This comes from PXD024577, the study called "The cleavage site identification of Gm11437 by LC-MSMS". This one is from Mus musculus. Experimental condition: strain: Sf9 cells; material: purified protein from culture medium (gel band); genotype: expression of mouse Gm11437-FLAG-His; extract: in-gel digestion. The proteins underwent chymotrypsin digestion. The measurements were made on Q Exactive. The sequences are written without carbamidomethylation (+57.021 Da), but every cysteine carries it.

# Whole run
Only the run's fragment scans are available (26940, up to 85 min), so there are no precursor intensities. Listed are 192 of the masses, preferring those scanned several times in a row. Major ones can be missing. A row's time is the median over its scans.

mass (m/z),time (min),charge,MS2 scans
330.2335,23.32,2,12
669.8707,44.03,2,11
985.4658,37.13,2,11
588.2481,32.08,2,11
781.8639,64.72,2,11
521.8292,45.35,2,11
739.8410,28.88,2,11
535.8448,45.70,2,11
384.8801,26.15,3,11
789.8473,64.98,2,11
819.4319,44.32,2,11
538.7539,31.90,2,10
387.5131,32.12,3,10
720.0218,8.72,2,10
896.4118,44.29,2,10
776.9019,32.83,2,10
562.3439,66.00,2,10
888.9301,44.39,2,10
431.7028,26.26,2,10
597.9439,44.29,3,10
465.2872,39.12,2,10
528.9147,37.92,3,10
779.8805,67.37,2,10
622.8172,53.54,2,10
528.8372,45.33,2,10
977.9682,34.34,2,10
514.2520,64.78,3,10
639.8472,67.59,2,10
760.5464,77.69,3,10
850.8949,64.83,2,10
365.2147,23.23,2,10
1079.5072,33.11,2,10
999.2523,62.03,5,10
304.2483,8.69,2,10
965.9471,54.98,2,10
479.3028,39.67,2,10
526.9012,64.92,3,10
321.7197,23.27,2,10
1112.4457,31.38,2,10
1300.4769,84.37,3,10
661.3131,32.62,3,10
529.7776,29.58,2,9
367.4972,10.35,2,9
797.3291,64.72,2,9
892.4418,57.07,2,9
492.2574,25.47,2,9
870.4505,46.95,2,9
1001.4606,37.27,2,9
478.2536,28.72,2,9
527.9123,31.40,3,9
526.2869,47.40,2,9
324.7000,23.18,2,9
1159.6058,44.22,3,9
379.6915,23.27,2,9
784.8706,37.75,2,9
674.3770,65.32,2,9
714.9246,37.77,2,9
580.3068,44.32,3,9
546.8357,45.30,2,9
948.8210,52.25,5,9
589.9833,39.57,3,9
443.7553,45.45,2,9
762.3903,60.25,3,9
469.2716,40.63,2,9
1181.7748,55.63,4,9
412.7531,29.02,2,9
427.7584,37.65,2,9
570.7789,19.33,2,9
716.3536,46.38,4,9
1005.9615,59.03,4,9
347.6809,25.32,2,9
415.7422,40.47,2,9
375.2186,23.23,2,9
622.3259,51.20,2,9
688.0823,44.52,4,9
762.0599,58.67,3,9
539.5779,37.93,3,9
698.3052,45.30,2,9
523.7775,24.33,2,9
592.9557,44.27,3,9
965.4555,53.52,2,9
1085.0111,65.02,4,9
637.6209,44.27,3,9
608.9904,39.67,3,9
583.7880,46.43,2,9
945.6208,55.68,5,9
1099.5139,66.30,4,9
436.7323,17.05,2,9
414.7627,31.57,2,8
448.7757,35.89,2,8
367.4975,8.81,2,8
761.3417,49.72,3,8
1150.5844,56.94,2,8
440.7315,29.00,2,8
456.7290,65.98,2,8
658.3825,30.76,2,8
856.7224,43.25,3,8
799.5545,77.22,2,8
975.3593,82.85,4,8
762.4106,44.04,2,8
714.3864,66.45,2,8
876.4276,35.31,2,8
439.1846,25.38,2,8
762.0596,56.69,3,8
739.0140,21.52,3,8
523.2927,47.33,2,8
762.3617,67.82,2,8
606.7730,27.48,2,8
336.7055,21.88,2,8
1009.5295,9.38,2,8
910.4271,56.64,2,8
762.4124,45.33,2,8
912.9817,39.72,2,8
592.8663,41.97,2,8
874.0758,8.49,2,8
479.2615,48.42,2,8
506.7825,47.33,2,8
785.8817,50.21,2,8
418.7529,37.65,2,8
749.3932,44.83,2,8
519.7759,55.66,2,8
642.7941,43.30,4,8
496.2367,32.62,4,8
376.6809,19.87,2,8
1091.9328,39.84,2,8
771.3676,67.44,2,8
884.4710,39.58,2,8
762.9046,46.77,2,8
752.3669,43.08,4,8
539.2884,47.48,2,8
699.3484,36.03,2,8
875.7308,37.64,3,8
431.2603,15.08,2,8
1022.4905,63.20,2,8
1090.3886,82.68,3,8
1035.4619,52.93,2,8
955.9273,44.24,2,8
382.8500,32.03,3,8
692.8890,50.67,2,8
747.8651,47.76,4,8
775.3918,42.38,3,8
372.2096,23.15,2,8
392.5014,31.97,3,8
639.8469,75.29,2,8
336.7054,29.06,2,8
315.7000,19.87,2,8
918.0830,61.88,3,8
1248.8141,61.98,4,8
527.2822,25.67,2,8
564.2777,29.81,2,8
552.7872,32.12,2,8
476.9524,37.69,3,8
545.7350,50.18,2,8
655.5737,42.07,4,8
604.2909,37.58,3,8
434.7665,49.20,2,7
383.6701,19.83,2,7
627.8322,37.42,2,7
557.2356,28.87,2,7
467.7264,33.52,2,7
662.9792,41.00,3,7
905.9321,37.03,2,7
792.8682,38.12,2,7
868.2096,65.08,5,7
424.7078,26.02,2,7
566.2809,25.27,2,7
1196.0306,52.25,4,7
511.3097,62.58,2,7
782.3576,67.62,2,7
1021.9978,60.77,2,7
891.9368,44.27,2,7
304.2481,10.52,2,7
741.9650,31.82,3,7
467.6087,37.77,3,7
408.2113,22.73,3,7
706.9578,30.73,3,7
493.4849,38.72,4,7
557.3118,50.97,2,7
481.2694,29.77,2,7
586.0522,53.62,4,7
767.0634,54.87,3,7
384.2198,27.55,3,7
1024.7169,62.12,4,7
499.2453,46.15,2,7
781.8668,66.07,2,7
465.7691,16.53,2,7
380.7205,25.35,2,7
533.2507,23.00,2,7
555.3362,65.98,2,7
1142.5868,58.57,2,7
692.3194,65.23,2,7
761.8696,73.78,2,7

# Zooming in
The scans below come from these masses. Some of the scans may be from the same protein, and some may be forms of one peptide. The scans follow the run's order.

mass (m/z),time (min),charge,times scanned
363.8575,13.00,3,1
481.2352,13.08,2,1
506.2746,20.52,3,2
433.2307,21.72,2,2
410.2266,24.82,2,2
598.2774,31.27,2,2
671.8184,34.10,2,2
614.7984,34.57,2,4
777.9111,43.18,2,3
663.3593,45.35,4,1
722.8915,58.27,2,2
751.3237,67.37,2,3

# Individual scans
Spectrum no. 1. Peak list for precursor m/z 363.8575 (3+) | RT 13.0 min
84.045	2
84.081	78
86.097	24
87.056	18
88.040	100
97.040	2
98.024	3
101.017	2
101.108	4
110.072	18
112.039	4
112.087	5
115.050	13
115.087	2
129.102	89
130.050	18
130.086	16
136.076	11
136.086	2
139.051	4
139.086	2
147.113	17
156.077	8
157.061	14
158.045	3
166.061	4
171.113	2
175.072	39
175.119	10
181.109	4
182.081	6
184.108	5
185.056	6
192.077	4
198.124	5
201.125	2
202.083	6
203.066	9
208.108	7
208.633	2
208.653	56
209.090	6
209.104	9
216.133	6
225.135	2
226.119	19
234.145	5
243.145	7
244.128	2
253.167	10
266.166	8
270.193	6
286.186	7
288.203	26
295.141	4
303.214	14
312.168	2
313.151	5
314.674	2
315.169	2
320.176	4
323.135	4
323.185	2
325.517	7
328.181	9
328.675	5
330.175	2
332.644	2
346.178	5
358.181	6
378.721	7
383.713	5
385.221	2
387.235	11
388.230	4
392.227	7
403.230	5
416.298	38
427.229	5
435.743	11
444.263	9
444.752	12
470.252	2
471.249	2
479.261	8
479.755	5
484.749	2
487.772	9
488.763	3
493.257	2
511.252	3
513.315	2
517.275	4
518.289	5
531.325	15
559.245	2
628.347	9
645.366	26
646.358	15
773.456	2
Candidates:
1. DSNKNDLRK [90%]
Source protein: Uncharacterized protein C17orf78 homolog (Gm11437, Q5QR91)
Explained peaks:
- imm. K-NH3, 84.081
- imm. L/I, 86.097
- imm. N, 87.056
- a1, 88.040
- imm. K, 101.108
- imm. R-NH3, 112.087
- y1-H2O, 129.102
- y1-NH3, 130.086
- y1, 147.113
- a2, 175.072
- b2-H2O, 185.056
- internal SN, 202.083
- b2, 203.066
- y3++, 208.653
- internal NK, 243.145
- y4++, 266.166
- internal LR, 270.193
- y2-NH3, 286.186
- y2, 303.214
- internal SNK-H2O, 312.168
- y5-NH3++, 314.674
- y5++, 323.185
- y8+++, 325.517
- internal SNK, 330.175
- p-NH3+++, 358.181
- y6-NH3++, 378.721
- internal DLR, 385.221
- y6++, 387.235
- y3, 416.298
- y7-NH3++, 435.743
- y8-NH3++, 479.261
- y8++, 487.772
- y4-H2O, 513.315
- y4, 531.325
- b5, 559.245
- y5-NH3, 628.347
- y5, 645.366
- y6, 773.456

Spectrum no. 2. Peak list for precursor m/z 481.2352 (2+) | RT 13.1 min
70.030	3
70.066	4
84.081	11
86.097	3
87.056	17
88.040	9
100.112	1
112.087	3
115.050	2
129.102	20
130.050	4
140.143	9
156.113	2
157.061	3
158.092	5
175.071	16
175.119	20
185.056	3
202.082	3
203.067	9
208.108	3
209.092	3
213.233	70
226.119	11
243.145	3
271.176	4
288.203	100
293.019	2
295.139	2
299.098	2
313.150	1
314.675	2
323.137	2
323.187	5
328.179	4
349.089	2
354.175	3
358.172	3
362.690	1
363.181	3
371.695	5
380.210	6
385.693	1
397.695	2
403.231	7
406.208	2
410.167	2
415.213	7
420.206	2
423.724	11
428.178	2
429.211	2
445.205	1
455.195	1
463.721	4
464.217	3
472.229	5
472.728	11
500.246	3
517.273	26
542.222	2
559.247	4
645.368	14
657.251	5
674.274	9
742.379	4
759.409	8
Compared with scan 1, this peptide measures about 128.09 Da lighter. The peaks in common include scan 1's b2 and b5. Shifted by that mass: that scan's y2 to 175.119 (y1 here), y3 to 288.203 (y2 here), y4 to 403.231 (y3 here), y5 to 517.273 (y4 here), y6 to 645.368 (y5 here).
Candidates:
1. DSNKNDLR [90%]
Source protein: Uncharacterized protein C17orf78 homolog (Gm11437, Q5QR91)
Explained peaks:
- imm. K-NH3, 84.081
- imm. L/I, 86.097
- imm. N, 87.056
- a1, 88.040
- imm. R-NH3, 112.087
- y1-NH3, 158.092
- a2, 175.071
- y1, 175.119
- b2-H2O, 185.056
- internal SN, 202.082
- b2, 203.067
- internal NK, 243.145
- y2-NH3, 271.176
- y2, 288.203
- b3-H2O, 299.098
- y5-NH3++, 314.675
- y5++, 323.187
- internal KND, 358.172
- y6-NH3++, 371.695
- y6++, 380.210
- y3, 403.231
- y7-NH3++, 415.213
- y7++, 423.724
- b4-NH3, 428.178
- b4, 445.205
- p-H2O++, 472.229
- p-NH3++, 472.728
- y4-NH3, 500.246
- y4, 517.273
- b5-NH3, 542.222
- b5, 559.247
- y5, 645.368
- b6-NH3, 657.251
- b6, 674.274
- y6-NH3, 742.379
- y6, 759.409

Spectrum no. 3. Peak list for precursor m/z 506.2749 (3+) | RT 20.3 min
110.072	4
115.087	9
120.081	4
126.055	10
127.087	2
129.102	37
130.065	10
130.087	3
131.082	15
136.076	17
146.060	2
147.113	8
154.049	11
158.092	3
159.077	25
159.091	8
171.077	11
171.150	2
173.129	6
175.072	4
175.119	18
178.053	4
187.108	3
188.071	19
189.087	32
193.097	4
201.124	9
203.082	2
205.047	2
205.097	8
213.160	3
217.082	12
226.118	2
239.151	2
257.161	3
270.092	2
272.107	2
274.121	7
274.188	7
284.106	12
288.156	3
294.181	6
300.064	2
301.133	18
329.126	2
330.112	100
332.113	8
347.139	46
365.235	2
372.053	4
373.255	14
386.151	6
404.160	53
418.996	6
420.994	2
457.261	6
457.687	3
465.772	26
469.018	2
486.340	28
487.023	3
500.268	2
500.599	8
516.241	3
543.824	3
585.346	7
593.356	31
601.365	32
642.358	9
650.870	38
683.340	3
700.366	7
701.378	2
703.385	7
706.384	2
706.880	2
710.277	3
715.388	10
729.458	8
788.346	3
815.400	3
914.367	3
Candidates:
1. SEDVRSNKDLVVR [99%]
Source protein: Uncharacterized protein C17orf78 homolog (Gm11437, Q5QR91)
Explained peaks:
- y1-NH3, 158.092
- y1, 175.119
- a2, 189.087
- b2, 217.082
- y2-NH3, 257.161
- y2, 274.188
- b3, 332.113
- y6++, 365.235
- y3, 373.255
- y8-NH3++, 457.261
- y8++, 465.772
- y4, 486.340
- p-H2O+++, 500.268
- p-NH3+++, 500.599
- b9++, 516.241
- y9++, 543.824
- y10++, 593.356
- y5, 601.365
- y11-NH3++, 642.358
- y11++, 650.870
- y12-H2O++, 706.384
- y12-NH3++, 706.880
- y12++, 715.388
- y6, 729.458
- b7, 788.346

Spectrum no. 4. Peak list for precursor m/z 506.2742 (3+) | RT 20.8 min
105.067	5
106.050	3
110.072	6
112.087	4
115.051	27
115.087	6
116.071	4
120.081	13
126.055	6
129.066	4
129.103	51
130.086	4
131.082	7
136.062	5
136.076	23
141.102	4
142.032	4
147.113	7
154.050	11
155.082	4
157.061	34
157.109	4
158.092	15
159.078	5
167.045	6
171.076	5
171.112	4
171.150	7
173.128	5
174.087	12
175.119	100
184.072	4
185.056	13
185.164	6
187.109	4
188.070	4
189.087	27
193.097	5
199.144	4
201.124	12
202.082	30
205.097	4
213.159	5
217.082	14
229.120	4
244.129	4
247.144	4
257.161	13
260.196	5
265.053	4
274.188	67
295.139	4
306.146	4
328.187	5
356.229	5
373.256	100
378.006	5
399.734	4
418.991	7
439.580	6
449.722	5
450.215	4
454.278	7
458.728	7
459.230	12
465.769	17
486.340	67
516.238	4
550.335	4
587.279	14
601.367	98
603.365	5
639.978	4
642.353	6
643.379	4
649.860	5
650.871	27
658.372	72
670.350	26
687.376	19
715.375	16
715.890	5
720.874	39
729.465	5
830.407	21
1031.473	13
Same precursor as scan 3. Shared peaks include scan 3's y1, y2, y3, y4, y5, y6, y8++ and y11++.
Candidates:
1. SEDVRSNKDLVVR [99%]
Source protein: Uncharacterized protein C17orf78 homolog (Gm11437, Q5QR91)
Explained peaks:
- imm. R-NH3, 112.087
- y1-H2O, 157.109
- y1-NH3, 158.092
- internal VV-CO, 171.150
- internal SN-CO, 174.087
- y1, 175.119
- internal SN-H2O, 184.072
- internal LV-CO, 185.164
- a2, 189.087
- internal VV, 199.144
- internal DL-CO, 201.124
- internal SN, 202.082
- internal LV, 213.159
- b2, 217.082
- internal DL, 229.120
- internal KD, 244.129
- y2-NH3, 257.161
- y2, 274.188
- internal DLV, 328.187
- y3-NH3, 356.229
- y3, 373.256
- b8-H2O++, 449.722
- b8-NH3++, 450.215
- b8++, 458.728
- y8++, 465.769
- y4, 486.340
- b9++, 516.238
- b5, 587.279
- y5, 601.367
- y11-NH3++, 642.353
- y11++, 650.871
- y6, 729.465
- b9, 1031.473

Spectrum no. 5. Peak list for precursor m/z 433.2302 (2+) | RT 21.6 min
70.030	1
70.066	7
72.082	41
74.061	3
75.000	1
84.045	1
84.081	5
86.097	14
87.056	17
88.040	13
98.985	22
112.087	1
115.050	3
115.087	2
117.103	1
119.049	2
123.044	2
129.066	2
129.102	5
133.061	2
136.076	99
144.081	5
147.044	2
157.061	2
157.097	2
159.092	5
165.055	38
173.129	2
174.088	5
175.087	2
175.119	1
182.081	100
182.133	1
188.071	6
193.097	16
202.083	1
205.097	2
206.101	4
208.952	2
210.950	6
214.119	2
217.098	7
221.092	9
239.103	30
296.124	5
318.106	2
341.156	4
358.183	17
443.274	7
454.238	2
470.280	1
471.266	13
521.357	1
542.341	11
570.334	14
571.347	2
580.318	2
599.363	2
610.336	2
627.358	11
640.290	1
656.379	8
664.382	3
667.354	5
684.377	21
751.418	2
Candidates:
1. NSVRLNY [85%]
Source protein: Junction plakoglobin (Jup, Q02257)
Explained peaks:
- imm. V, 72.082
- imm. L/I, 86.097
- a1, 87.056
- imm. R-NH3, 112.087
- imm. Y, 136.076
- a2, 174.088
- y1, 182.081
- b2, 202.083
- y2, 296.124
- a5, 542.341
- b5, 570.334
- y5, 664.382
- b6-NH3, 667.354
- b6, 684.377
- y6, 751.418

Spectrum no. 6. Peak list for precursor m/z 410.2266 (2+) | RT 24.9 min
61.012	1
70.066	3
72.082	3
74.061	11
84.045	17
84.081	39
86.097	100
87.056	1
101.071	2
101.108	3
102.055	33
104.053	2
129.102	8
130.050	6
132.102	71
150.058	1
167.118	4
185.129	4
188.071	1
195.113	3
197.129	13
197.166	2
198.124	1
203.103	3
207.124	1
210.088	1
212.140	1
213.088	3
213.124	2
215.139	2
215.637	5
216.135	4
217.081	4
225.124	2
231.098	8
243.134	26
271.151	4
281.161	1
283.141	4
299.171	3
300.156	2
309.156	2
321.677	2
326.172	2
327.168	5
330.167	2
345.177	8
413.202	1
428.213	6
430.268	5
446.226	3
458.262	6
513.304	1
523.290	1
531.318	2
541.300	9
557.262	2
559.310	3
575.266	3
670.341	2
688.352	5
Candidates:
1. KSEITEL [98%]
Source protein: Keratin, type I cytoskeletal 10 (KRT10, P13645, Homo sapiens) (or a close relative), a common contaminant
Explained peaks:
- imm. T, 74.061
- imm. E-H2O, 84.045
- imm. K-NH3, 84.081
- imm. L/I, 86.097
- a1, 101.108
- imm. E, 102.055
- y1, 132.102
- internal IT-H2O, 197.129
- b2-H2O, 198.124
- internal TE-CO, 203.103
- internal TE-H2O, 213.088
- internal IT, 215.139
- b2, 216.135
- internal SE, 217.081
- internal TE, 231.098
- y2-H2O, 243.134
- b5-H2O++, 271.151
- b3-H2O, 327.168
- internal SEI, 330.167
- b3, 345.177
- a4, 430.268
- b4, 458.262
- a5, 531.318
- b5-H2O, 541.300
- b5, 559.310
- b6-H2O, 670.341
- b6, 688.352

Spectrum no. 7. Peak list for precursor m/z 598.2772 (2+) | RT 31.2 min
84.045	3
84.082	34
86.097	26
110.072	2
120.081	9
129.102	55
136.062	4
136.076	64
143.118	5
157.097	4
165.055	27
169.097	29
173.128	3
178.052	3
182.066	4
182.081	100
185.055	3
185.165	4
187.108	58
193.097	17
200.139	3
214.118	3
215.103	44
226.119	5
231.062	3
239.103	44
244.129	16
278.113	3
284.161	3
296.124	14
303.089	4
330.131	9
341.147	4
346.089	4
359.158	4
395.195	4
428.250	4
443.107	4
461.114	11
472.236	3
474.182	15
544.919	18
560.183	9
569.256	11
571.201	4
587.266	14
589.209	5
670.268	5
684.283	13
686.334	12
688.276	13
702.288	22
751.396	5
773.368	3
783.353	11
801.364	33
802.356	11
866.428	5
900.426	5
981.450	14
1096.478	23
Candidates:
1. VDDDDKIVGGY [99%]
Source protein: trypsin (Try10, Q792Z1) (or a close relative)
Explained peaks:
- imm. K-NH3, 84.082
- imm. L/I, 86.097
- internal VG-CO, 129.102
- imm. Y, 136.076
- internal VG, 157.097
- y1, 182.081
- a2, 187.108
- internal VGG, 214.118
- b2, 215.103
- internal DD, 231.062
- y2, 239.103
- internal DK, 244.129
- y3-H2O, 278.113
- y3, 296.124
- b3, 330.131
- internal DDD, 346.089
- internal DDK, 359.158
- y4, 395.195
- internal DDDD, 461.114
- internal DDDK, 474.182
- b5, 560.183
- b6-H2O, 670.268
- b6, 688.276
- y7, 751.396
- a7, 773.368
- b7-H2O, 783.353
- b7, 801.364
- y8, 866.428
- b8, 900.426
- y9, 981.450
- y10, 1096.478

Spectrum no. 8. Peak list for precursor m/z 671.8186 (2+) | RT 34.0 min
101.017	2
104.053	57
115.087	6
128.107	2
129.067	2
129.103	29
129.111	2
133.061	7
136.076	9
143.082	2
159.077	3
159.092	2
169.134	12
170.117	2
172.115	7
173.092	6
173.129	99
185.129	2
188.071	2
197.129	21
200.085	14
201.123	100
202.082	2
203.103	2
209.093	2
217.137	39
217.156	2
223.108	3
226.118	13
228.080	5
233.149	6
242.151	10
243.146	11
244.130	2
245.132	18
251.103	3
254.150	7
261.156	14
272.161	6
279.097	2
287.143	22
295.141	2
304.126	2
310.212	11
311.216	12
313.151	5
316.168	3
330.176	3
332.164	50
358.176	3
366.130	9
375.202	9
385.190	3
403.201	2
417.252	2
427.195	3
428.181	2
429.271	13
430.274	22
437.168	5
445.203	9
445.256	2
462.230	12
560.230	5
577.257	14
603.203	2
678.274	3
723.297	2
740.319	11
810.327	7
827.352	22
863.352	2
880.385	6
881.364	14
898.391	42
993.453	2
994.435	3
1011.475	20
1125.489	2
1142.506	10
Candidates:
1. SLMIASYDSNKN [99%]
Source protein: Uncharacterized protein C17orf78 homolog (Gm11437, Q5QR91)
Explained peaks:
- imm. M, 104.053
- y1, 133.061
- imm. Y, 136.076
- internal AS, 159.077
- a2, 173.129
- internal IA, 185.129
- b2, 201.123
- internal SN, 202.082
- internal LM-CO, 217.137
- internal SY-CO, 223.108
- y2-H2O, 243.146
- y2-NH3, 244.130
- internal LM, 245.132
- internal SY, 251.103
- internal IAS-H2O, 254.150
- y2, 261.156
- internal IAS, 272.161
- internal YD, 279.097
- internal MIA, 316.168
- internal SNK, 330.176
- b3, 332.164
- y3-NH3, 358.176
- internal SYD, 366.130
- y3, 375.202
- internal MIAS, 403.201
- internal ASYD, 437.168
- y4-NH3, 445.203
- y4, 462.230
- y5-NH3, 560.230
- y5, 577.257
- y6-NH3, 723.297
- y6, 740.319
- y7-NH3, 810.327
- y7, 827.352
- y8-H2O, 880.385
- y8-NH3, 881.364
- y8, 898.391
- y9, 1011.475
- y10-NH3, 1125.489
- y10, 1142.506

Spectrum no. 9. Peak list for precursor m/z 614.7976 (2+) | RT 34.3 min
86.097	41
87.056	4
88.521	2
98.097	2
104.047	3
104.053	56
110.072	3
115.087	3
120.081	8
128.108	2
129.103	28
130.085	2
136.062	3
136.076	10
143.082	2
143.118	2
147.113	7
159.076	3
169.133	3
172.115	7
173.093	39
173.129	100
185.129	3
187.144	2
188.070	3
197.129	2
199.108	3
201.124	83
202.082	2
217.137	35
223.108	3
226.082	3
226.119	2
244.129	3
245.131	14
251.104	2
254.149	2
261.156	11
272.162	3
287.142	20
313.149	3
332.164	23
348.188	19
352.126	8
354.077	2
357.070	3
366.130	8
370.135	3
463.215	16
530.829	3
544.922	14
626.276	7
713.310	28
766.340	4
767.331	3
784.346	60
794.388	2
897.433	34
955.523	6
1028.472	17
Compared with scan 8, this peptide measures about 114.04 Da lighter. Recurring here: that scan's b2 and b3. Shifted by that mass: scan 8's y2 to 147.113 (y1 here), y3 to 261.156 (y2 here), y4 to 348.188 (y3 here), y5 to 463.215 (y4 here), y6 to 626.276 (y5 here).
Candidates:
1. SLMIASYDSNK [99%]
Source protein: Uncharacterized protein C17orf78 homolog (Gm11437, Q5QR91)
Explained peaks:
- imm. L/I, 86.097
- imm. N, 87.056
- imm. M, 104.053
- y1-H2O, 129.103
- y1-NH3, 130.085
- imm. Y, 136.076
- y1, 147.113
- internal AS, 159.076
- a2, 173.129
- internal IA, 185.129
- b2, 201.124
- internal SN, 202.082
- internal LM-CO, 217.137
- internal SY-CO, 223.108
- y2-NH3, 244.129
- internal LM, 245.131
- internal SY, 251.104
- internal IAS-H2O, 254.149
- y2, 261.156
- internal IAS, 272.162
- b3, 332.164
- y3, 348.188
- internal SYD, 366.130
- y4, 463.215
- y5, 626.276
- y6, 713.310
- y7-H2O, 766.340
- y7, 784.346
- y8, 897.433
- y9, 1028.472

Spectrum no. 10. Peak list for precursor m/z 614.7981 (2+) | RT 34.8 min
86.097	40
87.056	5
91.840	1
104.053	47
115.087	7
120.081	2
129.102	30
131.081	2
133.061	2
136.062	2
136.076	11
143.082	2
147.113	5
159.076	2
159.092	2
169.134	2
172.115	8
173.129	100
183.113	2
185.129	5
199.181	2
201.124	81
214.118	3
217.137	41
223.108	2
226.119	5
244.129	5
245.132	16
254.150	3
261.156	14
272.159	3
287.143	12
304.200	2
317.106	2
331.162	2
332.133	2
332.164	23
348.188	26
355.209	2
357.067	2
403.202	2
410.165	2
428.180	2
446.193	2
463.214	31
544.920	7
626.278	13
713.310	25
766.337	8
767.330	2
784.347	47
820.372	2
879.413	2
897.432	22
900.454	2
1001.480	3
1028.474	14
Same precursor as scan 9 and at about the same time. Shared peaks include that scan's y2, y3, y4, y5, y6, y7, y8 and y9.
Candidates:
1. SLMIASYDSNK [99%]
Source protein: Uncharacterized protein C17orf78 homolog (Gm11437, Q5QR91)
Explained peaks:
- imm. L/I, 86.097
- imm. N, 87.056
- imm. M, 104.053
- y1-H2O, 129.102
- internal AS-CO, 131.081
- imm. Y, 136.076
- y1, 147.113
- internal AS, 159.076
- a2, 173.129
- b2-H2O, 183.113
- internal IA, 185.129
- b2, 201.124
- internal LM-CO, 217.137
- y2-NH3, 244.129
- internal LM, 245.132
- internal IAS-H2O, 254.150
- y2, 261.156
- internal IAS, 272.159
- y3-NH3, 331.162
- b3, 332.164
- y3, 348.188
- internal MIAS, 403.202
- y4, 463.214
- y5, 626.278
- y6, 713.310
- y7-H2O, 766.337
- y7, 784.347
- y8-H2O, 879.413
- y8, 897.432
- y9, 1028.474

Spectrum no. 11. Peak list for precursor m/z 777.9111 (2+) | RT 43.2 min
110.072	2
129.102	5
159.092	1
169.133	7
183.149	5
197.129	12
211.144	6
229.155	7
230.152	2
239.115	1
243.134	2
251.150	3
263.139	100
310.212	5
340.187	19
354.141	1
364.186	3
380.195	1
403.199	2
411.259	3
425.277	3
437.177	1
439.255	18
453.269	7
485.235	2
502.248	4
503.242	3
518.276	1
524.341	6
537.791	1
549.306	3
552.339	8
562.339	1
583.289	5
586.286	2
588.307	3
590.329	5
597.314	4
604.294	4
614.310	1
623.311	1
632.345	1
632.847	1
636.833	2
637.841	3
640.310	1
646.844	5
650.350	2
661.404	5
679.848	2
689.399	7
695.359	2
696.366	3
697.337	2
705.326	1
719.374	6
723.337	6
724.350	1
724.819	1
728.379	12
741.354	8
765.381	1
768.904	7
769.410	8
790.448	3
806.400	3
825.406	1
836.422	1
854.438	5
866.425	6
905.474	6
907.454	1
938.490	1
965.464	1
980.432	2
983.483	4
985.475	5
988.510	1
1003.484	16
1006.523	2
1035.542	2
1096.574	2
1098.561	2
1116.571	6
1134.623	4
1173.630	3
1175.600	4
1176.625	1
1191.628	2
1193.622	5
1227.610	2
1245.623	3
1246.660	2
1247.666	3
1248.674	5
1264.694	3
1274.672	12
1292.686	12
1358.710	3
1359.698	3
Candidates:
1. VPLEIHTDTKGTPF [99%]
Source protein: Uncharacterized protein C17orf78 homolog (Gm11437, Q5QR91)
Explained peaks:
- imm. H, 110.072
- a2, 169.133
- internal PL-CO, 183.149
- b2, 197.129
- internal PL, 211.144
- internal TK, 230.152
- internal HT, 239.115
- internal LE, 243.134
- internal IH, 251.150
- y2, 263.139
- b3, 310.212
- internal PLE, 340.187
- internal HTD, 354.141
- y3, 364.186
- internal EIH, 380.195
- y4-H2O, 403.199
- a4, 411.259
- b4, 439.255
- internal PLEI, 453.269
- y9++, 502.248
- a5, 524.341
- y5, 549.306
- b5, 552.339
- internal PLEIH, 590.329
- y11-H2O++, 614.310
- y11++, 623.311
- y6-H2O, 632.345
- b12-H2O++, 637.841
- b12++, 646.844
- y6, 650.350
- a6, 661.404
- y12++, 679.848
- b6, 689.399
- y13-H2O++, 719.374
- y13++, 728.379
- y7, 765.381
- p-H2O++, 768.904
- p-H2O++ 13C, 769.410
- b7, 790.448
- y8, 866.425
- b8, 905.474
- y9-H2O, 985.475
- b9-H2O, 988.510
- y9, 1003.484
- b9, 1006.523
- y10-H2O, 1098.561
- y10, 1116.571
- b10, 1134.623
- b11-H2O, 1173.630
- b11, 1191.628
- y11-H2O, 1227.610
- y11, 1245.623
- a12, 1264.694
- b12-H2O, 1274.672
- b12, 1292.686
- y12, 1358.710

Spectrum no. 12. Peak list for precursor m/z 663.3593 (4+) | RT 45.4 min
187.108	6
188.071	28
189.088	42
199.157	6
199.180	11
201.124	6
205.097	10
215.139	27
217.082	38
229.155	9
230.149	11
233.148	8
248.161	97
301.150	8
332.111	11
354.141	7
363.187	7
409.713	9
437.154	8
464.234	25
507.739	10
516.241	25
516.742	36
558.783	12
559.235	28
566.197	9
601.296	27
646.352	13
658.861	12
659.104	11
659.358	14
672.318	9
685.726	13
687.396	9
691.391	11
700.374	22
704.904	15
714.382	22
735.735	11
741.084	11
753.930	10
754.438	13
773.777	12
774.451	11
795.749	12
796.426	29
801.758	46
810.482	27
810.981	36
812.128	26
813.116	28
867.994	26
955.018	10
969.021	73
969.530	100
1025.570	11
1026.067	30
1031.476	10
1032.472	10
Against scan 3, the neutral mass is about 1133.61 Da heavier. Recurring here: that scan's b2, b3 and b9++.
Candidates:
1. SEDVRSNKDLVVRVPLEIHTDTK [90%]
Source protein: Uncharacterized protein C17orf78 homolog (Gm11437, Q5QR91)
Explained peaks:
- a2, 189.088
- b2, 217.082
- y2-H2O, 230.149
- y2, 248.161
- y5++, 301.150
- b3, 332.111
- internal HTD, 354.141
- y3, 363.187
- y4, 464.234
- b9++, 516.241
- y5, 601.296
- b17+++, 646.352
- p-H2O++++, 658.861
- p-NH3++++, 659.104
- p-NH3++++ 13C, 659.358
- y6, 714.382
- y13++, 753.930
- y13++ 13C, 754.438
- y20+++, 773.777
- b21+++, 801.758
- y14++, 810.482
- y14++ 13C, 810.981
- y21+++, 812.128
- y15++, 867.994
- b17++, 969.021
- b17++ 13C, 969.530
- b18++, 1025.570
- b9, 1031.476
- b9 13C, 1032.472

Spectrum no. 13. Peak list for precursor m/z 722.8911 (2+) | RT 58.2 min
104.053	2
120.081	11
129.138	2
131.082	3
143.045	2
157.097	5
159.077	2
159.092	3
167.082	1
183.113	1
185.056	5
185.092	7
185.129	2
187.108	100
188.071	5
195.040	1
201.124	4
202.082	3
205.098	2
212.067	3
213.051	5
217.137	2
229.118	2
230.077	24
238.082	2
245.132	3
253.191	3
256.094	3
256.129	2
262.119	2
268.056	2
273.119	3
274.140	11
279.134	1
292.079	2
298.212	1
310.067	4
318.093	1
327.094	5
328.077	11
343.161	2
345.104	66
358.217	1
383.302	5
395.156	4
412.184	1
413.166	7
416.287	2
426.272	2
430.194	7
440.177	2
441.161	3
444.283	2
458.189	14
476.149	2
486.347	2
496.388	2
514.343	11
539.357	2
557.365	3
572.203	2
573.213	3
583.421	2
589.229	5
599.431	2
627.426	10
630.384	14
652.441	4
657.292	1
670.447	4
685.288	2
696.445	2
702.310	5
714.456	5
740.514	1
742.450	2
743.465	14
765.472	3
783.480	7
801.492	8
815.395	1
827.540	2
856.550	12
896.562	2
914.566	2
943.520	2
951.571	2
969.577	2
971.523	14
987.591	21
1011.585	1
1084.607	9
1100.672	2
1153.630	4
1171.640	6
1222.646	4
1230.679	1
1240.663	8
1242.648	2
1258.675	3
Candidates:
1. DNDIMLIKLSSPV [98%]
Source protein: trypsin (Try10, Q792Z1)
Explained peaks:
- imm. M, 104.053
- a2, 202.082
- b2-H2O, 212.067
- b2-NH3, 213.051
- b2, 230.077
- b3-H2O, 327.094
- b3-NH3, 328.077
- internal NDI, 343.161
- b3, 345.104
- internal IML, 358.217
- a4, 430.194
- b4-H2O, 440.177
- b4-NH3, 441.161
- b4, 458.189
- b5-NH3, 572.203
- b5, 589.229
- y6, 630.384
- b6-NH3, 685.288
- b6, 702.310
- y7, 743.465
- b7, 815.395
- y8, 856.550
- y9-H2O, 969.577
- y9, 987.591
- y10, 1100.672

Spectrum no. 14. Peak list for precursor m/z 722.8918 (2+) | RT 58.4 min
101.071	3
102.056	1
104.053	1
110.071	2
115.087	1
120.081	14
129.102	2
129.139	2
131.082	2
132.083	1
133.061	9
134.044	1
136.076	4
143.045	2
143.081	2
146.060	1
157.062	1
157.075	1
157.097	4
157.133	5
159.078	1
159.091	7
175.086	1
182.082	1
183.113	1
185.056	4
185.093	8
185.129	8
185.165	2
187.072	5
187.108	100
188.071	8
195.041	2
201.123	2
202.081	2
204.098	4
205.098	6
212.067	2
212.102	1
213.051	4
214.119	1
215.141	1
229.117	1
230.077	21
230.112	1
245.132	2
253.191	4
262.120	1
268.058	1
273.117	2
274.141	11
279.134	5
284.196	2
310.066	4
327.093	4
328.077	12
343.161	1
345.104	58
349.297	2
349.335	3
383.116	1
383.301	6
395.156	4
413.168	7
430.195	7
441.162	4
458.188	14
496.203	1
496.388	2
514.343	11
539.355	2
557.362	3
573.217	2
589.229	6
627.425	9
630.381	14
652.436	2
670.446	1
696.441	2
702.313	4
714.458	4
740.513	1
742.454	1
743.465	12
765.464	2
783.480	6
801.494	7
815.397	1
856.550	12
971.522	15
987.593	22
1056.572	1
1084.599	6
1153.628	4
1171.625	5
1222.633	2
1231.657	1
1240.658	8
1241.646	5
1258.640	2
The same precursor as scan 13 and at about the same time. Recurring here: that scan's b4, b5, b6, b7, y6, y7, y8 and y9.
Candidates:
1. DNDIMLIKLSSPV [99%]
Source protein: trypsin (Try10, Q792Z1)
Explained peaks:
- imm. M, 104.053
- a2, 202.081
- b2-H2O, 212.067
- b2-NH3, 213.051
- y2, 215.141
- b2, 230.077
- b3-H2O, 327.093
- b3-NH3, 328.077
- internal NDI, 343.161
- b3, 345.104
- a4, 430.195
- b4-NH3, 441.162
- b4, 458.188
- b5, 589.229
- y6, 630.381
- b6, 702.313
- y7, 743.465
- b7, 815.397
- y8, 856.550
- y9, 987.593
- b9, 1056.572

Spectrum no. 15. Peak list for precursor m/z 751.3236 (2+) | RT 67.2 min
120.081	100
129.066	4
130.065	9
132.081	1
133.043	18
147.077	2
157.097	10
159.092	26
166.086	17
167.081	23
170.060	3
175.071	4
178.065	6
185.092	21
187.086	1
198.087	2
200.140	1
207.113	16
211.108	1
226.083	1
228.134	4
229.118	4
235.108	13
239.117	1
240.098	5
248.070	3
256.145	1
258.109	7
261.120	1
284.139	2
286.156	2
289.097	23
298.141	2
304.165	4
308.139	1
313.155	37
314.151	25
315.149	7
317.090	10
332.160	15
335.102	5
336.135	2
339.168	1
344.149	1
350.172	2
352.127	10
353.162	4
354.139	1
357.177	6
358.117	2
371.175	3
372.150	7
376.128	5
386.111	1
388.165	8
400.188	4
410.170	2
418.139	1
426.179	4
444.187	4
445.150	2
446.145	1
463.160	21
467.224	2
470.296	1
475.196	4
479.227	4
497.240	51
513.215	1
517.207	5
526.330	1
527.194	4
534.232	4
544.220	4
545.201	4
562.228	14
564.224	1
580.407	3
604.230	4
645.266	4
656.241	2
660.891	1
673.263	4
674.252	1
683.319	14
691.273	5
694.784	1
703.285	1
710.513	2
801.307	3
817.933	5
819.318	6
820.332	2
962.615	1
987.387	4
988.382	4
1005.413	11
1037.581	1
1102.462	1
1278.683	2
Candidates:
1. SSCQVEQWPSFF [99%]
Source protein: Uncharacterized protein C17orf78 homolog (Gm11437, Q5QR91)
Explained peaks:
- imm. F, 120.081
- imm. C(cam), 133.043
- a2, 147.077
- internal PS-CO, 157.097
- imm. W, 159.092
- y1, 166.086
- internal PS-H2O, 167.081
- b2, 175.071
- internal PS, 185.092
- internal QV-CO, 200.140
- internal SF-CO, 207.113
- internal VE-H2O, 211.108
- internal QV, 228.134
- internal VE, 229.118
- internal SF, 235.108
- internal EQ-H2O, 240.098
- internal SC, 248.070
- internal WP-CO, 256.145
- internal EQ, 258.109
- internal WP, 284.139
- internal CQ, 289.097
- y2, 313.155
- internal PSF-H2O, 314.151
- b3-H2O, 317.090
- internal PSF, 332.160
- b3, 335.102
- internal QVE-H2O, 339.168
- internal QVE, 357.177
- internal SCQ-H2O, 358.117
- internal SCQ, 376.128
- internal CQV, 388.165
- y3, 400.188
- internal EQW-H2O, 426.179
- internal EQW, 444.187
- b4-H2O, 445.150
- b4, 463.160
- internal SCQV, 475.196
- y4-H2O, 479.227
- y4, 497.240
- internal CQVE, 517.207
- a5, 534.232
- b5-H2O, 544.220
- b5-NH3, 545.201
- b5, 562.228
- b6-H2O, 673.263
- y5, 683.319
- b6, 691.273
- b8-NH3, 988.382
- b8, 1005.413
- b9, 1102.462

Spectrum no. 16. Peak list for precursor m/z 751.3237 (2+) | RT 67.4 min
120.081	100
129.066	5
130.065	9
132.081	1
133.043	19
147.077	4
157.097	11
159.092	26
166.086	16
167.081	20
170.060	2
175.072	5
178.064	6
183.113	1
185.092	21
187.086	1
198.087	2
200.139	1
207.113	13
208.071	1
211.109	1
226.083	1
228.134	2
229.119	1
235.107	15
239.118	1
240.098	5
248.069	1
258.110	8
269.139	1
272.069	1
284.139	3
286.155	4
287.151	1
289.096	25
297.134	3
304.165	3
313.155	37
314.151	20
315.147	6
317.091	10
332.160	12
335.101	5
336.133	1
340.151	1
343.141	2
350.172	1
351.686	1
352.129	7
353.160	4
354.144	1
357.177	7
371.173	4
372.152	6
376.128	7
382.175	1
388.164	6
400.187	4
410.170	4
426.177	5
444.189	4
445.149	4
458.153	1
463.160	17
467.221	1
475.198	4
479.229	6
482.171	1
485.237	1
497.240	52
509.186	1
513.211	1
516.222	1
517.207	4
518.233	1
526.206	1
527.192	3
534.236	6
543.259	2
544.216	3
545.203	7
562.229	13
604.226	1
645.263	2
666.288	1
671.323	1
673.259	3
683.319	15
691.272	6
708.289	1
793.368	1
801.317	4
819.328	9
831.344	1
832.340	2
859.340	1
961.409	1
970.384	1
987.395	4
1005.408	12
The same precursor as scan 15 and at about the same time. The peaks in common include that scan's b5, b6, b8, y1, y2, y3, y4 and y5.
Candidates:
1. SSCQVEQWPSFF [99%]
Source protein: Uncharacterized protein C17orf78 homolog (Gm11437, Q5QR91)
Explained peaks:
- imm. F, 120.081
- imm. C(cam), 133.043
- a2, 147.077
- internal PS-CO, 157.097
- imm. W, 159.092
- y1, 166.086
- internal PS-H2O, 167.081
- b2, 175.072
- internal PS, 185.092
- internal QV-CO, 200.139
- internal SF-CO, 207.113
- internal VE-H2O, 211.109
- internal QV, 228.134
- internal VE, 229.119
- internal SF, 235.107
- internal EQ-H2O, 240.098
- internal SC, 248.069
- internal EQ, 258.110
- internal WP, 284.139
- internal QW-CO, 287.151
- internal CQ, 289.096
- y2, 313.155
- internal PSF-H2O, 314.151
- internal QW, 315.147
- b3-H2O, 317.091
- internal PSF, 332.160
- b3, 335.101
- internal WPS-H2O, 353.160
- internal QVE, 357.177
- internal WPS, 371.173
- internal SCQ, 376.128
- y3-H2O, 382.175
- internal CQV, 388.164
- y3, 400.187
- internal EQW-H2O, 426.177
- internal EQW, 444.189
- b4-H2O, 445.149
- b4, 463.160
- internal SCQV, 475.198
- y4-H2O, 479.229
- internal QVEQ, 485.237
- y4, 497.240
- internal CQVE, 517.207
- a5, 534.236
- internal VEQW, 543.259
- b5-H2O, 544.216
- b5-NH3, 545.203
- b5, 562.229
- b6-H2O, 673.259
- y5, 683.319
- b6, 691.272
- y6-H2O, 793.368
- b7-H2O, 801.317
- b7, 819.328
- b8-H2O, 987.395
- b8, 1005.408

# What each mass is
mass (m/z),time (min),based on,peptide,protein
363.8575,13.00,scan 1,DSNKNDLRK,Gm11437
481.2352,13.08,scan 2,DSNKNDLR,Gm11437
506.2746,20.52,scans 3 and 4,SEDVRSNKDLVVR,Gm11437
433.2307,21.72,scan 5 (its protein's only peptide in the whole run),NSVRLNY,Jup (rests on one peptide)
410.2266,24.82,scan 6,KSEITEL,"KRT10 of Homo sapiens (or a close relative), a contaminant"
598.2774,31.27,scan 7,VDDDDKIVGGY,Try10 (or a close relative)
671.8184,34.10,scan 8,SLMIASYDSNKN,Gm11437
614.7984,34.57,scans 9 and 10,SLMIASYDSNK,Gm11437
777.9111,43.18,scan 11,VPLEIHTDTKGTPF,Gm11437
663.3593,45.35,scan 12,SEDVRSNKDLVVRVPLEIHTDTK,Gm11437
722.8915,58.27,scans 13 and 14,DNDIMLIKLSSPV,Try10
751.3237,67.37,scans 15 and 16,SSCQVEQWPSFF,Gm11437

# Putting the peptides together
- Scans 1, 2, 3, 4, 8, 9, 10, 11, 12, 15 and 16: 8 peptides of Uncharacterized protein C17orf78 homolog (Gm11437, Q5QR91). These scans cover residues 8-62 of its 290 residues.
- Scans 7, 13 and 14: 2 peptides of trypsin (Try10, Q792Z1). These scans cover residues 18-28 and 105-117 of its 246 residues. 1 of the peptides could also come from a close relative.